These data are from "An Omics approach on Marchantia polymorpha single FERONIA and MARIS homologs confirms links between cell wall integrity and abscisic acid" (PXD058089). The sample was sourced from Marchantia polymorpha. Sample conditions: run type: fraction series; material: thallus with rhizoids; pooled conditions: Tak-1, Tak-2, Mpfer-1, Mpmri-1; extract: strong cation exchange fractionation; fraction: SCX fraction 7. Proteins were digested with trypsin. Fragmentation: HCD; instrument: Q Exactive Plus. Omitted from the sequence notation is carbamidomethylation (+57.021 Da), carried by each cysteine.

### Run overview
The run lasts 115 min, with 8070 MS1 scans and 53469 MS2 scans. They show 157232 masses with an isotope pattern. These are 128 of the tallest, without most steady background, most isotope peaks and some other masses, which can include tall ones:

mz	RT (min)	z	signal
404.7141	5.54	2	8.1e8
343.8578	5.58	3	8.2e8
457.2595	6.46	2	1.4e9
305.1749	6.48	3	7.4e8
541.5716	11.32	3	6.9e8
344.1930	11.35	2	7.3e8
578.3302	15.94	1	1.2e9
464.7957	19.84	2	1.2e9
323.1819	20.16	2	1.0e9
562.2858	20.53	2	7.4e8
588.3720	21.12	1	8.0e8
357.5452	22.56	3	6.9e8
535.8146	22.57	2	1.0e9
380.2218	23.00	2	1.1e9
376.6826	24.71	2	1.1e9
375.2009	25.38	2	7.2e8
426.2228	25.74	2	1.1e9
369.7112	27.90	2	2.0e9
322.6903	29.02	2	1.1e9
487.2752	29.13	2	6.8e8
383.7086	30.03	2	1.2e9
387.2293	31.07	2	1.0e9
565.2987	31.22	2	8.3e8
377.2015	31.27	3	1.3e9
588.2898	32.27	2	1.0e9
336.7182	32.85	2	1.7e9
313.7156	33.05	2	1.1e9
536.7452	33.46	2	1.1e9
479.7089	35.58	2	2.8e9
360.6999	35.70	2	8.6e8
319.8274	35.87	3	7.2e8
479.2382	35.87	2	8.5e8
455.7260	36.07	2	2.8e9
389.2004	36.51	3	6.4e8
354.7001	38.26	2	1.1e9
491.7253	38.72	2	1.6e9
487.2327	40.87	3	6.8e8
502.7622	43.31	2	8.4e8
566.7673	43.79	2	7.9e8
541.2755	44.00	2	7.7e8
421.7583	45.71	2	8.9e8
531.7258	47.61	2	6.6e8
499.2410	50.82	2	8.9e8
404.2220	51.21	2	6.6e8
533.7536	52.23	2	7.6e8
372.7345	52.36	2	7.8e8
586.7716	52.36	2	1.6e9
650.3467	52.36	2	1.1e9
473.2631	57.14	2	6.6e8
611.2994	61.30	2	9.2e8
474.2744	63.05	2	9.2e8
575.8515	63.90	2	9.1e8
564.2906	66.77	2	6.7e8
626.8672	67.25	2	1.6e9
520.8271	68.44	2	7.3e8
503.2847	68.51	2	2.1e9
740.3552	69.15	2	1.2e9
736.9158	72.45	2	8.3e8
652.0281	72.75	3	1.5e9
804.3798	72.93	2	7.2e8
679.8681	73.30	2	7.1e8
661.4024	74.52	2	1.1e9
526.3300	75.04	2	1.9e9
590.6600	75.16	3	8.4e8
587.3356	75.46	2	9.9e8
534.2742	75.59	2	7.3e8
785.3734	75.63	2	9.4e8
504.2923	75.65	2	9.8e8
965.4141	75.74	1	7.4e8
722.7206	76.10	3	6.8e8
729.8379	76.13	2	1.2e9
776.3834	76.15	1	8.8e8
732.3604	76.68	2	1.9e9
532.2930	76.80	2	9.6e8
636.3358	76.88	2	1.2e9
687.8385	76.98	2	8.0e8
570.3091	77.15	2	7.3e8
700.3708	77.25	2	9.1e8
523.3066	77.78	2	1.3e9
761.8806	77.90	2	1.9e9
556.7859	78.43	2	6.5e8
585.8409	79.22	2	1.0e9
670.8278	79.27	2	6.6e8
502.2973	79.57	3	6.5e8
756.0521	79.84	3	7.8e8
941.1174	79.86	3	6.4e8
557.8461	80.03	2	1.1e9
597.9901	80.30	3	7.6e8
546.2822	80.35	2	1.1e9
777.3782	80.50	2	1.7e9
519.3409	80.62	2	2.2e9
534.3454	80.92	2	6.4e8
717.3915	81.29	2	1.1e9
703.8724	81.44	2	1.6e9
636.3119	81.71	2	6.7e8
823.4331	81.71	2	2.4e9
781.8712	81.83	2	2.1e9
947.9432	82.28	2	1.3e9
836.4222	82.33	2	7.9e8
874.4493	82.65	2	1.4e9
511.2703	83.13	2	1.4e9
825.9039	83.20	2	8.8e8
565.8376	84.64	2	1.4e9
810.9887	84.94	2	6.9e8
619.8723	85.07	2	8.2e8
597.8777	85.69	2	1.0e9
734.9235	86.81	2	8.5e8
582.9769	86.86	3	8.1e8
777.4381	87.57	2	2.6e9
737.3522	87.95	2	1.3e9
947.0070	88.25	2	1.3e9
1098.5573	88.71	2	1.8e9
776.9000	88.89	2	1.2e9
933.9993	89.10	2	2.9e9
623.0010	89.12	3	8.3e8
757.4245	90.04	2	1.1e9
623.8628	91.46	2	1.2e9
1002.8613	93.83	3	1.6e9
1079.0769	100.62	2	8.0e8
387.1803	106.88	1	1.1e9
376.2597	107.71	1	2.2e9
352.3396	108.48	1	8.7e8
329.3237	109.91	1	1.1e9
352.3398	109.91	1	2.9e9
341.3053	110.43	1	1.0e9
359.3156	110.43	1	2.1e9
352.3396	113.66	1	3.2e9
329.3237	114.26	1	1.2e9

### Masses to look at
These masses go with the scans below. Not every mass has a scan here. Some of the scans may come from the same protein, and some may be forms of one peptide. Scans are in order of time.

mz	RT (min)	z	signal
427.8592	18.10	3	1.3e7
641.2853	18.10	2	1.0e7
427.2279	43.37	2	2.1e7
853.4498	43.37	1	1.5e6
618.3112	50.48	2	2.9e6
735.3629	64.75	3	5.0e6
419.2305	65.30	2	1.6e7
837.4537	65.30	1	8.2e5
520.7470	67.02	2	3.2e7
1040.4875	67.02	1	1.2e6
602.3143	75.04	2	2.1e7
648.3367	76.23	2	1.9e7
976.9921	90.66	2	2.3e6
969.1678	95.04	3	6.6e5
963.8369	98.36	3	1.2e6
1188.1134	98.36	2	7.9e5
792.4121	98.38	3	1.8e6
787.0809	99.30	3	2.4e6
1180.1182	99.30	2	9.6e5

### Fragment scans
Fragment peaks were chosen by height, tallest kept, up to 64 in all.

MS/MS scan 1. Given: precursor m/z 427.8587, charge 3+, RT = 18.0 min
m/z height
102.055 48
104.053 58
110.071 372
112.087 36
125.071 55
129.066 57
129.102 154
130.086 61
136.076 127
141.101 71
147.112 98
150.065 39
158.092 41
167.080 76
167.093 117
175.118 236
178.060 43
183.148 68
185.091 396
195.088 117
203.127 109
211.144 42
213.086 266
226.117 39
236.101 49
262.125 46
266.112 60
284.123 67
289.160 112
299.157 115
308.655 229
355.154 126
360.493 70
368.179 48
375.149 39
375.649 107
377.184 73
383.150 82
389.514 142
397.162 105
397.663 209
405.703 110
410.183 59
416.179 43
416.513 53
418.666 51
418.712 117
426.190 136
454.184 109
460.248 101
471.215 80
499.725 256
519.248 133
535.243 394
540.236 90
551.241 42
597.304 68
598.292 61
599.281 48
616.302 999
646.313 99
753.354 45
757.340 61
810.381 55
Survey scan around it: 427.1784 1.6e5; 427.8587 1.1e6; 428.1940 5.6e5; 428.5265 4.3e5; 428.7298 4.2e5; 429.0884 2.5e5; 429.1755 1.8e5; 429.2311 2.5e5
Interpretation: DPAGMGHPTENR, probability 99%
Explained peaks:
y5	616.302
a2	185.091
y10²⁺	535.243
immonium H	110.071
b2	213.086
y9²⁺	499.725
y1	175.118
y5²⁺	308.655
y11³⁺	389.514
y4	519.248
int. GH-CO	167.093
int. GH	195.088
y2	289.160
int. GMGH	383.150
y8²⁺	471.215
y6²⁺	377.184
b3	284.123
y5-H2O	598.292
b3-H2O	266.112
immonium M	104.053
int. AG	129.066
y7	810.381
y6-H2O²⁺	368.179
y5-NH3	599.281
immonium E	102.055
y6	753.354
y1-NH3	158.092
int. PAG	226.117
immonium R-NH3	112.087

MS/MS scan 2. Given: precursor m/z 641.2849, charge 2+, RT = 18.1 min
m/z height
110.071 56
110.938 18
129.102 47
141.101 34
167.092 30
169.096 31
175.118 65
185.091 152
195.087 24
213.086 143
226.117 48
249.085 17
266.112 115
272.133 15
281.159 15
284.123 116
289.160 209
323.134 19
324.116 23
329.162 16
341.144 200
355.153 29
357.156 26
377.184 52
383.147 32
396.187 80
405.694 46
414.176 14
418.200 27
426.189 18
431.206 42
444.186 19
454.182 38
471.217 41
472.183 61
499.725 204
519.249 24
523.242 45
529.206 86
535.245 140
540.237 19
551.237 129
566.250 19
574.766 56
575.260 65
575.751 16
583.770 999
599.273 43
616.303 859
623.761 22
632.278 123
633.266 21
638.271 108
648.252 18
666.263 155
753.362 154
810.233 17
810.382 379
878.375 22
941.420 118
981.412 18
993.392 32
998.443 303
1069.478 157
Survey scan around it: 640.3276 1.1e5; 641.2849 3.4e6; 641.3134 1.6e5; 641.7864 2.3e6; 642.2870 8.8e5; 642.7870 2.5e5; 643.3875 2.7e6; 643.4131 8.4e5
The same neutral mass as scan 1, in a different charge state and at about the same time. The peaks in common include that scan's y4, y5, y6, y6²⁺, y7, y8²⁺, y9²⁺ and y10²⁺.
Interpretation: DPAGMGHPTENR, probability 99%
Explained peaks:
y11²⁺	583.770
y5	616.303
y7	810.382
y9	998.443
y2	289.160
y9²⁺	499.725
b4	341.144
y10	1069.478
b7	666.263
y6	753.362
a2	185.091
b2	213.086
y10²⁺	535.245
int. PAGMGH	551.237
prec-H2O²⁺	632.278
y8	941.420
b3	284.123
b3-H2O	266.112
a7	638.271
b6	529.206
y1	175.118
y11-NH3²⁺	575.260
b5	472.183
y11-H2O²⁺	574.766
immonium H	110.071
y6²⁺	377.184
int. PAG	226.117
y7²⁺	405.694
y5-NH3	599.273
y8²⁺	471.217
int. PA-CO	141.101
int. GMGH	383.147
int. PA	169.096
int. GH-CO	167.092
y3	418.200
int. PAGM	357.156
y4	519.249
int. GH	195.087
a5	444.186
b4-H2O	323.134
y9-NH3	981.412
b7-H2O	648.252
y2-NH3	272.133
int. PAGMG	414.176

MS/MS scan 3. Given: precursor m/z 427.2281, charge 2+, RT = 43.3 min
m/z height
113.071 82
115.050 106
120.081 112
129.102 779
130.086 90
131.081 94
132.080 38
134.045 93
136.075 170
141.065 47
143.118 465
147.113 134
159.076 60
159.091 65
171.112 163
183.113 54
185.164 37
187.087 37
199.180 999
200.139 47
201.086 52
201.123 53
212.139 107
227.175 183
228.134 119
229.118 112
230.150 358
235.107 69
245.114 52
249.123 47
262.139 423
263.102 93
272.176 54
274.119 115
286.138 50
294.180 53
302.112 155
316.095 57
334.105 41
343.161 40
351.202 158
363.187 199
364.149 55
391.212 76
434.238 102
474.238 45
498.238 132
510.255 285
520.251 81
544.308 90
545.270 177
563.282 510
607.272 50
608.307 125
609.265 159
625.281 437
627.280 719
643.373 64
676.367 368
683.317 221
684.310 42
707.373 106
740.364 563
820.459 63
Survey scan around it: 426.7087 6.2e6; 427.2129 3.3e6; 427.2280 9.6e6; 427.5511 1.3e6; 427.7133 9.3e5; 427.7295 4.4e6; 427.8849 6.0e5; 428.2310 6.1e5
Interpretation: LLEM(ox)GFK, probability 99%
Explained peaks:
a2	199.180
y1-H2O	129.102
y5	627.280
y6	740.364
y5-CH4SO	563.282
y6-CH4SO	676.367
b2	227.175
y5-H2O	609.265
y3	351.202
y1	147.113
y4	498.238
immonium F	120.081
y4-CH4SO	434.238
y1-NH3	130.086
int. EM(ox)G-H2O	316.095
y2	294.180
int. EM(ox)G	334.105

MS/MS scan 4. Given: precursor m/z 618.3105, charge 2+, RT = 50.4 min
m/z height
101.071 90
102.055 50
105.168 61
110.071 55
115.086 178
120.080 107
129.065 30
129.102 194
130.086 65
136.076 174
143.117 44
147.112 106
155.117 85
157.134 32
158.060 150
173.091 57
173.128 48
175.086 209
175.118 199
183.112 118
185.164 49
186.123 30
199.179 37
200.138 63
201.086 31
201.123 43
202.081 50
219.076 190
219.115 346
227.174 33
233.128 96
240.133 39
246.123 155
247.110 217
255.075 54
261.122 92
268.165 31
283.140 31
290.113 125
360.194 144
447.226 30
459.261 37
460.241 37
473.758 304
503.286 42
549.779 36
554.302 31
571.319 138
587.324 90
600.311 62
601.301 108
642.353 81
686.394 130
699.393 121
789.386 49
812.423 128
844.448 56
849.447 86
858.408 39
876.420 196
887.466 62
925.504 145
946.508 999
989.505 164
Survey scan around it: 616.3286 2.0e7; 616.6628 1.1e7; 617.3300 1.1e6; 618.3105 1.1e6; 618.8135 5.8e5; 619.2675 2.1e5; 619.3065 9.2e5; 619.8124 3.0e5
Interpretation: M(ox)VLSM(ox)APGLER, probability 99%
Explained peaks:
a2	219.115
b2	247.110
y1	175.118
y8	876.420
y9	989.505
y9-CH4SO	925.504
b3	360.194
y5	571.319
y8-CH4SO	812.423
b2-CH4SO	183.112
b6-CH4SO	601.301
y6	642.353
immonium E	102.055
y7	789.386
y8-H2O	858.408
int. PGL	268.165
b4	447.226

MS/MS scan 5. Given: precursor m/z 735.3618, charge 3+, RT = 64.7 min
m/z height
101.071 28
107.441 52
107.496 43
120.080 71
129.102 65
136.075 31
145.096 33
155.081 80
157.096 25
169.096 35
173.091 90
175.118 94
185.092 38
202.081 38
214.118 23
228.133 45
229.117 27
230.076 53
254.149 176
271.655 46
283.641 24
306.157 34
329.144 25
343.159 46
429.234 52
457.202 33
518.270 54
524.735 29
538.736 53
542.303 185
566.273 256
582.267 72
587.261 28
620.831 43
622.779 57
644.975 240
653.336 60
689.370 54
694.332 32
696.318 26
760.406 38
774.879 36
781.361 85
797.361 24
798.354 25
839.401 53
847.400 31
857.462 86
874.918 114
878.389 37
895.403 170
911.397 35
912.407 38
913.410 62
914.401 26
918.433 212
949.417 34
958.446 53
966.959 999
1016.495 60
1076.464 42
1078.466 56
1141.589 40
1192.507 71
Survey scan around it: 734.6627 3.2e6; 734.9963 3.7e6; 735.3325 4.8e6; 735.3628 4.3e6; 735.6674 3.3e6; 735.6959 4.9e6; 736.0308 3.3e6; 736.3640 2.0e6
Interpretation: ATVPSAEQDREYPAFPVNGR, probability 99%
Explained peaks:
y17²⁺	966.959
y17³⁺	644.975
y16²⁺	918.433
y5	542.303
b3-H2O	254.149
y15²⁺	874.918
y1	175.118
b2	173.091
y8	857.462
b2-H2O	155.081
immonium F	120.080
y11²⁺	653.336
y18²⁺	1016.495
y6	689.370
y14²⁺	839.401
y17-NH3²⁺	958.446
y8²⁺	429.234
y5²⁺	271.655
y7	760.406
int. PS	185.092
y13²⁺	774.879
int. PA	169.096
a2	145.096
immonium Y	136.075
immonium Q	101.071
int. AEQ	329.144
int. PS-CO	157.096
int. VN	214.118

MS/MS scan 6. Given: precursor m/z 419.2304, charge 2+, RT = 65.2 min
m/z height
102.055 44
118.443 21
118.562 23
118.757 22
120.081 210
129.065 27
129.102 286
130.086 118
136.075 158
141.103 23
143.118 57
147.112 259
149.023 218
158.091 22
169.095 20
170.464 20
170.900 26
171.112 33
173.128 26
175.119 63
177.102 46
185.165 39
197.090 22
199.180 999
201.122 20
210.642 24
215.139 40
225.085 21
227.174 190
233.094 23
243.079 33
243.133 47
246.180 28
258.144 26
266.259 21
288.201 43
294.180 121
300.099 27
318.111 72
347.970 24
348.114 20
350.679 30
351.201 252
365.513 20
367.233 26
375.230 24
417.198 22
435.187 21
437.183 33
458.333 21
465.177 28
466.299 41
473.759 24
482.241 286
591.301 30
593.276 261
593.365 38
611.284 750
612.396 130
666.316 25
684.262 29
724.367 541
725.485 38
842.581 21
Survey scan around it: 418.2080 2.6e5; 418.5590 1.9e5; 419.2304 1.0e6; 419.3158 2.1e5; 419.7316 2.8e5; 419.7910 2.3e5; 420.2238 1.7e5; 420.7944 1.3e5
Against scan 3, the neutral mass is about 16.00 Da lighter. Shared peaks include that scan's b2, y1, y2 and y3. Moved by the same mass: scan 3's y4 to 482.241, y5 to 611.284, y6 to 724.367.
Interpretation: LLEMGFK, probability 99%
Explained peaks:
a2	199.180
y5	611.284
y6	724.367
y1-H2O	129.102
y4	482.241
y5-H2O	593.276
y1	147.112
y3	351.201
immonium F	120.081
b2	227.174
y2	294.180
y1-NH3	130.086
int. EMG	318.111
int. LE	243.133
immonium E	102.055
int. LE-CO	215.139
int. EMGF	465.177
int. EMG-H2O	300.099

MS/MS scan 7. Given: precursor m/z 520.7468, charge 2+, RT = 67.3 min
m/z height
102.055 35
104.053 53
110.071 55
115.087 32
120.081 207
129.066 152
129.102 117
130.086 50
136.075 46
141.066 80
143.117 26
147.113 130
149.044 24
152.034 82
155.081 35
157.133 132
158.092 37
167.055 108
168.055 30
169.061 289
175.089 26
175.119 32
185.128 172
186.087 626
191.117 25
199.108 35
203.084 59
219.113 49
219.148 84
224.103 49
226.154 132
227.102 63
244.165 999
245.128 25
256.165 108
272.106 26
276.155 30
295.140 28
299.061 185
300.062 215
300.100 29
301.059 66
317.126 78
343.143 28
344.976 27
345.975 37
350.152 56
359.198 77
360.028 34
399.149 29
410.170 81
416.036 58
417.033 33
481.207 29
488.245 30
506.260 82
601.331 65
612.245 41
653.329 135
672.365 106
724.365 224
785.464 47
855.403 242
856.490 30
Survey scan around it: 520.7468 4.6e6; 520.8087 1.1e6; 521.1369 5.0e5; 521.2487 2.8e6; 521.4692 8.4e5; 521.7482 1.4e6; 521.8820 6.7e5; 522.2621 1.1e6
Interpretation: GQMAFFDPK, probability 99%
Explained peaks:
y2	244.165
b2	186.087
b2-NH3	169.061
y7	855.403
y6	724.365
immonium F	120.081
y5	653.329
y2-H2O	226.154
y1	147.113
y1-H2O	129.102
y4	506.260
int. FFD	410.170
b3	317.126
int. MA	203.084
int. MAF	350.152
immonium M	104.053
y1-NH3	130.086
int. AF	219.113
a2	158.092
y4-H2O	488.245
int. AFFD	481.207
b3-NH3	300.100
int. MA-CO	175.089
int. AF-CO	191.117

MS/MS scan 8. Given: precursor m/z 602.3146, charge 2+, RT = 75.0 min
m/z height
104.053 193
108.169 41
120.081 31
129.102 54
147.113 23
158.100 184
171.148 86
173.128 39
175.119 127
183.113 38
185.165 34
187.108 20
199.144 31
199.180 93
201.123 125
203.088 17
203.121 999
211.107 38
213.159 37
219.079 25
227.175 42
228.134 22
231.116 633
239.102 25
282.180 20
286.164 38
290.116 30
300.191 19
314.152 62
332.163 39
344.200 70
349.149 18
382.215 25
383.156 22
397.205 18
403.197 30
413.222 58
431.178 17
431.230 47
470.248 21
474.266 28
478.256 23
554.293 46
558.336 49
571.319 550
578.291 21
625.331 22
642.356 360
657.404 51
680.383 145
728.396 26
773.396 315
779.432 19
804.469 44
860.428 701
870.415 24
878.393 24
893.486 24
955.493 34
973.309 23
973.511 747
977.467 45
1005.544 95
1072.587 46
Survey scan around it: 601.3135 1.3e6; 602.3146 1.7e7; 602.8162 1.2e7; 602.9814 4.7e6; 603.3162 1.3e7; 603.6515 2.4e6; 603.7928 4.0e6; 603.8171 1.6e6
Against scan 4, this peptide measures about 31.99 Da lighter. Recurring here: that scan's y1, y5 and y6.
Interpretation: MVLSMAPGLER, probability 99%
Explained peaks:
a2	203.121
y9	973.511
y8	860.428
b2	231.116
y5	571.319
y6	642.356
y7	773.396
immonium M	104.053
y1	175.119
int. LS	201.123
b3	344.200
int. LSM-H2O	314.152
b4-H2O	413.222
b4	431.230
y5-NH3	554.293
y10	1072.587
int. LS-CO	173.128
int. LSM	332.163
int. LS-H2O	183.113
y5²⁺	286.164
int. VL	213.159
int. VL-CO	185.165
y9-H2O	955.493
int. SMA	290.116
int. LSMA	403.197
y4	474.266
int. SM	219.079
y9-H2O²⁺	478.256
y6-NH3	625.331
int. VLS-H2O	282.180
int. VLS	300.191
int. PGLE	397.205

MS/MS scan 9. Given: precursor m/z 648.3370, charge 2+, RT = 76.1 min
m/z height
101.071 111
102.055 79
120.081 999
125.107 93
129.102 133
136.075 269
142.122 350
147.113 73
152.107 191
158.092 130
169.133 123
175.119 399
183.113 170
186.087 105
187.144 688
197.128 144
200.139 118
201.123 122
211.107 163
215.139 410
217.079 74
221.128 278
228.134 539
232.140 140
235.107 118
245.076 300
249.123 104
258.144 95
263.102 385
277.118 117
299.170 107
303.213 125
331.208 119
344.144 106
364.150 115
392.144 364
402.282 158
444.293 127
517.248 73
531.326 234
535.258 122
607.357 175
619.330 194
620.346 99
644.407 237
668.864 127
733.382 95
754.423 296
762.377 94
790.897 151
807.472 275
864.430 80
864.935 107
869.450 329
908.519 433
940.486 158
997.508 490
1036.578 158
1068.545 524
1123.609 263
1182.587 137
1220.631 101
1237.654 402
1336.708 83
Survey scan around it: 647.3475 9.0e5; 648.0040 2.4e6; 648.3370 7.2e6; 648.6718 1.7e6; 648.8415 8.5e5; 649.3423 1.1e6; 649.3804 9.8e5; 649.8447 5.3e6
Interpretation: INAGADFYIVGR, probability 90%
Explained peaks:
immonium F	120.081
b2	228.134
y10	1068.545
y9	997.508
y1	175.119
y7	869.450
y6	754.423
immonium Y	136.075
y5	607.357
b2-NH3	211.107
y8	940.486
y2	232.140
y11	1182.587
y1-NH3	158.092
y4	444.293
y3	331.208
a2	200.139
b3	299.170

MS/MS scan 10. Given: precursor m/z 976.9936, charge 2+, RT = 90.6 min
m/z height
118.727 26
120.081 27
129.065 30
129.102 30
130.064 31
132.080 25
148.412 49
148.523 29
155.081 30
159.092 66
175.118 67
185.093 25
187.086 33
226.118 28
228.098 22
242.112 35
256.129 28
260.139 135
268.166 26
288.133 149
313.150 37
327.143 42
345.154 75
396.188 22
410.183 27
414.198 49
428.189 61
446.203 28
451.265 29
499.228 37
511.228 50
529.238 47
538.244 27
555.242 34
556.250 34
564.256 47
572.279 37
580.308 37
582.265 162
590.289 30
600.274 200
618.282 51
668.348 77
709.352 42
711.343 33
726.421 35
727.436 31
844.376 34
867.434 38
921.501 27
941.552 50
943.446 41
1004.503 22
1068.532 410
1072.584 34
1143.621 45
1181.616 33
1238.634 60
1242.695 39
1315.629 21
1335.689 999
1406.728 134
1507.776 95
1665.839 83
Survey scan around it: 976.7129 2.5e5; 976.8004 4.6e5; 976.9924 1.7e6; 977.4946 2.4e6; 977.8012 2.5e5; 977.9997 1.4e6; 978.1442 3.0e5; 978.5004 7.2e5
Interpretation: TWGTTAPGLPYVEEYIR, probability 99%
Explained peaks:
y11	1335.689
y8	1068.532
b6-H2O	600.274
b2	288.133
a2	260.139
y12	1406.728
y13	1507.776
y15	1665.839
y11²⁺	668.348
b3	345.154
y1	175.118
immonium W	159.092
b4-H2O	428.189
y10	1238.634
b6	618.282
b5-H2O	529.238
y5	709.352
b3-H2O	327.143
b9-H2O	867.434
y4	580.308
y9	1181.616
a6	590.289
int. PG	155.081
y3	451.265
int. APG	226.118
b4	446.203
int. PGL	268.166

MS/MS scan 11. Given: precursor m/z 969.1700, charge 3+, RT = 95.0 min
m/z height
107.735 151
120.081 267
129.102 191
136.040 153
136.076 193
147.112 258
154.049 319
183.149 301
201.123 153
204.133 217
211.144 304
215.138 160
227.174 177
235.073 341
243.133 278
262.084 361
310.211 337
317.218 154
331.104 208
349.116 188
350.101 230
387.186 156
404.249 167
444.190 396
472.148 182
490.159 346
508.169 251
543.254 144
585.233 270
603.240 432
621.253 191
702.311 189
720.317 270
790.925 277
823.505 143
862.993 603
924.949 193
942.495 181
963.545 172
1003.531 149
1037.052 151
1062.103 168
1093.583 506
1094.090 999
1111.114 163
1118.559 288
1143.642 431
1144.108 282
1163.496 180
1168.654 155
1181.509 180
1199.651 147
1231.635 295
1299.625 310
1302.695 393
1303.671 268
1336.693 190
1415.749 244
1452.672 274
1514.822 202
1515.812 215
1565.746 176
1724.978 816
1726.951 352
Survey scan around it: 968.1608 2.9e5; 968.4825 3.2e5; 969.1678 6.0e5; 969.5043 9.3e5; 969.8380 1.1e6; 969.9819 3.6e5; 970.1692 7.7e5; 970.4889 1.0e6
Interpretation: SM(ox)DGTLVNM(ox)SIPIVLAIDDVQKESIGK, probability 99%
Explained peaks:
y20²⁺ iso1	1094.090
y16	1724.978
y16²⁺	862.993
y20²⁺	1093.583
b6-H2O	603.240
y12	1302.695
int. NM(ox)	262.084
b5-H2O	490.159
b2	235.073
int. PIV	310.211
int. IP	211.144
int. IP-CO	183.149
y11	1231.635
y10	1118.559
b7	720.317
y1	147.112
b5	508.169
y13	1415.749
b3	350.101
y2	204.133
y14 iso1	1515.812
int. NM(ox)S-H2O	331.104
y14	1514.822
b6	621.253
y1-H2O	129.102
b7-H2O	702.311
int. NM(ox)S	349.116
b11	1181.509
b11-H2O	1163.496
y4	404.249
int. TL	215.138
int. DGTL	387.186
y3	317.218
int. SI	201.123
y9	1003.531
y22²⁺	1199.651

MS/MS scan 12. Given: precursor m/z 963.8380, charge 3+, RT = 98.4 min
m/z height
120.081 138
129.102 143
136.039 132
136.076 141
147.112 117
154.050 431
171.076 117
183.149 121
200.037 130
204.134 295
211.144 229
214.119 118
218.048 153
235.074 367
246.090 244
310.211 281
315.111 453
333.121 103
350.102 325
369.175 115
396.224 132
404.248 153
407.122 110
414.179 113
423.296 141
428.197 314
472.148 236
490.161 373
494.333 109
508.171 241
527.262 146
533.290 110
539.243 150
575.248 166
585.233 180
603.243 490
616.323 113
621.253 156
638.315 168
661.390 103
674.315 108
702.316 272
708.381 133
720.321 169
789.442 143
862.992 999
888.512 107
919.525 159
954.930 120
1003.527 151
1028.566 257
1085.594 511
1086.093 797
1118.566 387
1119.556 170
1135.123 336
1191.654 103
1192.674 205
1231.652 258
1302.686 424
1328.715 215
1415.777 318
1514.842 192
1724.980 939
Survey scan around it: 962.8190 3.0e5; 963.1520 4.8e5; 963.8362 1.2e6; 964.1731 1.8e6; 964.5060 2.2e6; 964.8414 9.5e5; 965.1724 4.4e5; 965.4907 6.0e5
Compared with scan 11, the neutral mass is about 16.00 Da lighter. Recurring here: that scan's y9, y10, y11, y12, y13, y14, y16 and y16²⁺. Shifted by that mass, divided by the ion's charge: that scan's y20²⁺ to 1085.594, y22²⁺ to 1191.654.
Interpretation: SM(ox)DGTLVNMSIPIVLAIDDVQKESIGK, probability 99%
Explained peaks:
y16²⁺	862.992
y16	1724.980
y20²⁺ iso1	1086.093
y20²⁺	1085.594
b6-H2O	603.243
int. NMS-H2O	315.111
y12	1302.686
y10	1118.566
b5-H2O	490.161
b2	235.074
y21²⁺	1135.123
b3	350.102
y13	1415.777
y2	204.134
int. PIV	310.211
b7-H2O	702.316
y11	1231.652
y19²⁺	1028.566
int. NM	246.090
b5	508.171
int. IP	211.144
y14	1514.842
b7	720.321
y17²⁺	919.525
b6	621.253
y4	404.248
y9	1003.527
y7	789.442
y1-H2O	129.102
int. IPIV	423.296
y13²⁺	708.381
int. IP-CO	183.149
int. VN	214.119
y1	147.112
b2-CH4SO	171.076
y11²⁺	616.323
y5	533.290
b4	407.122
int. PIVLA	494.333
y8	888.512
y6	661.390
y22²⁺	1191.654
int. NMS	333.121

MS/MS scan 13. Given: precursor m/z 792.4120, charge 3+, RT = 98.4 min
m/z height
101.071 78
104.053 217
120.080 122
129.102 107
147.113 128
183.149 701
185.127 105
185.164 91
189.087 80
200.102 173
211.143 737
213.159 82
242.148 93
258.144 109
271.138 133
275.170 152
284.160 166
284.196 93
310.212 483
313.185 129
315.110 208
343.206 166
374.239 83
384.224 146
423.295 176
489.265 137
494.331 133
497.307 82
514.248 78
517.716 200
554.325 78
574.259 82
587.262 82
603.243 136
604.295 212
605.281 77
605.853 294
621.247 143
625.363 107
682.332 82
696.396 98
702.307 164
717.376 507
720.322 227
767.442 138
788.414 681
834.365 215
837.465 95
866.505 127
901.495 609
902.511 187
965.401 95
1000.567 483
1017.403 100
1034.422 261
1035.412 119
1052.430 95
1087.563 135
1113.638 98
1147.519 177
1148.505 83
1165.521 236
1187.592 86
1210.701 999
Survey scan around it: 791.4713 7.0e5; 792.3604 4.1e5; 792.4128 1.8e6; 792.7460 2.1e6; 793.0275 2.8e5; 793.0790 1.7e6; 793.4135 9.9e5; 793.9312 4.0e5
Compared with scan 12, this peptide measures about 514.28 Da lighter. The peaks in common include that scan's b6, b7 and y1. Moved by the same mass: scan 12's y7 to 275.170 (y2 here), y8 to 374.239 (y3 here), y10 to 604.295 (y5 here), y11 to 717.376 (y6 here), y12 to 788.414 (y7 here).
Interpretation: SM(ox)DGTLVNMSIPIVLAIDDVQK, probability 99%
Explained peaks:
y11	1210.701
int. IP	211.143
int. IP-CO	183.149
y7	788.414
y8	901.495
y6	717.376
int. PIV	310.212
y9	1000.567
y11²⁺	605.853
b10-H2O	1034.422
b11	1165.521
b7	720.322
immonium M	104.053
b8	834.365
y5	604.295
b11-H2O	1147.519
int. IPIV	423.295
b7-H2O	702.307
y2	275.170
b6	621.247
y4	489.265
b6-H2O	603.243
int. PIVLA	494.331
y1	147.113
b10-NH3	1035.412
y2-NH3	258.144
y1-H2O	129.102
int. LA	185.127
y10	1113.638
b9	965.401
b10	1052.430
int. VLA	284.196
int. LV-CO	185.164
y3	374.239
b11-NH3	1148.505
y5-NH3	587.262
int. LV	213.159
immonium Q	101.071

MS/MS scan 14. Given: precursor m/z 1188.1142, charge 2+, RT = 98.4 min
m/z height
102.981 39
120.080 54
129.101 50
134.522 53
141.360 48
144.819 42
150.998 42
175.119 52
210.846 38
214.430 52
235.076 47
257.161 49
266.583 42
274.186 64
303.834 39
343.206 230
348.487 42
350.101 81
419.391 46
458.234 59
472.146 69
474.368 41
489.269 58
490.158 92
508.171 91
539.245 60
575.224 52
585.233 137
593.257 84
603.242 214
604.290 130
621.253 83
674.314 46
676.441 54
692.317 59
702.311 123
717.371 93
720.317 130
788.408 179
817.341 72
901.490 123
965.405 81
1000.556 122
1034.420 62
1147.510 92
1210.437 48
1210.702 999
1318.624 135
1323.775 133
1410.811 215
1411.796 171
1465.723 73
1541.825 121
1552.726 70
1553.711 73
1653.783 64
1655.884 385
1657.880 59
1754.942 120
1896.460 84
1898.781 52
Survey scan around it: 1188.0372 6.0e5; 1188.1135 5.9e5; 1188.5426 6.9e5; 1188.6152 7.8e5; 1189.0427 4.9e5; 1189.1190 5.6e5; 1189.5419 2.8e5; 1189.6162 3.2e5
Same neutral mass as scan 13, at another charge and at about the same time. Shared peaks include that scan's b9, y4, y5, y6, y7, y8, y9 and y11.
Interpretation: SM(ox)DGTLVNMSIPIVLAIDDVQK, probability 99%
Explained peaks:
y11	1210.702
y15	1655.884
y13	1410.811
b6-H2O	603.242
y7	788.408
y12	1323.775
y5	604.290
b7	720.317
b7-H2O	702.311
y8	901.490
y9	1000.556
y14	1541.825
y16	1754.942
y6	717.371
b5-H2O	490.158
b11-H2O	1147.510
b5	508.171
a6	593.257
b6	621.253
b3	350.101
b9	965.405
b8-NH3	817.341
b10-H2O	1034.420
y4	489.269
y1-H2O	129.101
y2-H2O	257.161
b2	235.076
Probable second peptide in the scan: ESDWGFTSFMPLQDLYDPAR [z=2] - y1 175.119, y3 343.206, y4 458.234, y13 1552.726, y14 1653.783

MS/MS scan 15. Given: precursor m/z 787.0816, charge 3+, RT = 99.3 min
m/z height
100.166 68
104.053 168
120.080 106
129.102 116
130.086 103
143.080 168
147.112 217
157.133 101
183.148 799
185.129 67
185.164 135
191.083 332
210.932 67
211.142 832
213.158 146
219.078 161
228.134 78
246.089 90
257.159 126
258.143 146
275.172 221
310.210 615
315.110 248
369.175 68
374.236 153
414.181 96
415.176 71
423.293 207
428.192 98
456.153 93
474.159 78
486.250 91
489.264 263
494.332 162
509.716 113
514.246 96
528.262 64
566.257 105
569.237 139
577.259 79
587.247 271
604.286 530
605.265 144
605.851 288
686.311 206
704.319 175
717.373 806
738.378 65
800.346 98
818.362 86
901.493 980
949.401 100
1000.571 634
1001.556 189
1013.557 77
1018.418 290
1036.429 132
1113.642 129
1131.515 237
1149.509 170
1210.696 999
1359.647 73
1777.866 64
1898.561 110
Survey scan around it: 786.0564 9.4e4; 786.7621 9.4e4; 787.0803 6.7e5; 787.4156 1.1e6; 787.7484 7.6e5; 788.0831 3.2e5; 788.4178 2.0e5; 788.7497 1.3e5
Compared with scan 14, this peptide measures about 15.99 Da lighter. Recurring here: that scan's y4, y5, y6, y8, y9 and y11. Shifted by that mass: that scan's b2 to 219.078, b6 to 605.265, b7 to 704.319, b9 to 949.401.
Interpretation: SMDGTLVNMSIPIVLAIDDVQK, probability 99%
Explained peaks:
y11	1210.696
y8	901.493
int. IP	211.142
y6	717.373
int. IP-CO	183.148
y9	1000.571
int. PIV	310.210
y5	604.286
a2	191.083
b10-H2O	1018.418
y11²⁺	605.851
b6-H2O	587.247
y4	489.264
b11-H2O	1131.515
y2	275.172
y1	147.112
int. IPIV	423.293
b7-H2O	686.311
b7	704.319
b11	1149.509
immonium M	104.053
int. PIVLA	494.332
b2	219.078
y3	374.236
y2-NH3	258.143
int. LV	213.158
b6	605.265
int. LV-CO	185.164
b10	1036.429
y10	1113.642
y2-H2O	257.159
y1-H2O	129.102
y1-NH3	130.086
int. LA-CO	157.133
b9	949.401
b8-H2O	800.346
int. NM	246.089
b8	818.362
a6	577.259
int. VQ	228.134
b5-H2O	474.159
y19²⁺	1013.557
b13	1359.647
int. AIDD	415.176
int. LA	185.129

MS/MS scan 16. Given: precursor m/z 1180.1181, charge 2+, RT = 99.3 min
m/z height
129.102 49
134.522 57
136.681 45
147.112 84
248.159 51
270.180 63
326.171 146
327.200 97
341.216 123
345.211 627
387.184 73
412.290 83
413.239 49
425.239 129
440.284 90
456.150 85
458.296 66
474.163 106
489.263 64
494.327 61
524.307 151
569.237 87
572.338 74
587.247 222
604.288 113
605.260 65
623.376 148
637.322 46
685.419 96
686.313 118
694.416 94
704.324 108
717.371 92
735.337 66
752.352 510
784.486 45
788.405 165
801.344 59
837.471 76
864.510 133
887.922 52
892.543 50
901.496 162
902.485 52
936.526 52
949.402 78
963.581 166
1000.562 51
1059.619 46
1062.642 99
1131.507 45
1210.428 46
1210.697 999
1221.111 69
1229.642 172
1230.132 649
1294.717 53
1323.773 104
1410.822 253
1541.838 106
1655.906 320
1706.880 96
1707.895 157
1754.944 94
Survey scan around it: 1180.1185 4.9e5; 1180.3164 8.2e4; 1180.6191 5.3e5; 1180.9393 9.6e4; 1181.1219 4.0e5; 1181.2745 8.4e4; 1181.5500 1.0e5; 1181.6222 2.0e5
Same neutral mass as scan 15, at another charge and at about the same time. Shared peaks include scan 15's b9, y1, y4, y5, y6, y8, y9 and y11.
Interpretation: SMDGTLVNMSIPIVLAIDDVQK, probability 99%
Explained peaks:
y11	1210.697
y15	1655.906
y13	1410.822
b6-H2O	587.247
y7	788.405
y8	901.496
b7-H2O	686.313
y5	604.288
b7	704.324
b5-H2O	474.163
y14	1541.838
y12	1323.773
int. LVN	327.200
y16	1754.944
y6	717.371
y1	147.112
b9	949.402
int. DGTL	387.184
b6	605.260
y4	489.263
int. PIVLA	494.327
b8-NH3	801.344
y9	1000.562
int. LAID	413.239
y1-H2O	129.102
b11-H2O	1131.507

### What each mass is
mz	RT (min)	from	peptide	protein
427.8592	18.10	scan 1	DPAGMGHPTENR	sulfate adenylyltransferase (A0A176VUX1)
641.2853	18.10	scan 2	DPAGMGHPTENR	sulfate adenylyltransferase (A0A176VUX1)
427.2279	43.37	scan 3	LLEM(ox)GFK	sulfate adenylyltransferase (A0A176VUX1)
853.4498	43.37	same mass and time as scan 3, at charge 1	LLEM(ox)GFK	sulfate adenylyltransferase (A0A176VUX1)
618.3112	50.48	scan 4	M(ox)VLSM(ox)APGLER	sulfate adenylyltransferase (A0A176VUX1)
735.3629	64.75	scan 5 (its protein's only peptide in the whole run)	ATVPSAEQDREYPAFPVNGR	demethylphylloquinone reductase (A0AAF6B4G7) (rests on one peptide)
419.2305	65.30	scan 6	LLEMGFK	sulfate adenylyltransferase (A0A176VUX1)
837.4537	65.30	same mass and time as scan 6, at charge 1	LLEMGFK	sulfate adenylyltransferase (A0A176VUX1)
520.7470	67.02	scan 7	GQMAFFDPK	sulfate adenylyltransferase (A0A176VUX1)
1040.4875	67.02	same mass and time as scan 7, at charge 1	GQMAFFDPK	sulfate adenylyltransferase (A0A176VUX1)
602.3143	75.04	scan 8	MVLSMAPGLER	sulfate adenylyltransferase (A0A176VUX1)
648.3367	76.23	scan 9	INAGADFYIVGR	sulfate adenylyltransferase (A0A176VUX1)
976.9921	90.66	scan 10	TWGTTAPGLPYVEEYIR	sulfate adenylyltransferase (A0A176VUX1)
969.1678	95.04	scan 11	SM(ox)DGTLVNM(ox)SIPIVLAIDDVQKESIGK	sulfate adenylyltransferase (A0A176VUX1)
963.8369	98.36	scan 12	SM(ox)DGTLVNMSIPIVLAIDDVQKESIGK	sulfate adenylyltransferase (A0A176VUX1)
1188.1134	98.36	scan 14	SM(ox)DGTLVNMSIPIVLAIDDVQK	sulfate adenylyltransferase (A0A176VUX1)
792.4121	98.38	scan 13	SM(ox)DGTLVNMSIPIVLAIDDVQK	sulfate adenylyltransferase (A0A176VUX1)
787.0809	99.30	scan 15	SMDGTLVNMSIPIVLAIDDVQK	sulfate adenylyltransferase (A0A176VUX1)
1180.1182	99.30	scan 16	SMDGTLVNMSIPIVLAIDDVQK	sulfate adenylyltransferase (A0A176VUX1)

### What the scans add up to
- Scans 1, 2, 3, 4, 6, 7, 8, 9, 10, 11, 12, 13, 14, 15 and 16: 8 peptides of sulfate adenylyltransferase (AXG93_2767s1070, A0A176VUX1). These scans cover residues 158-184, 219-235, 304-310, 376-399, 409-419 and 435-443 of its 512 residues.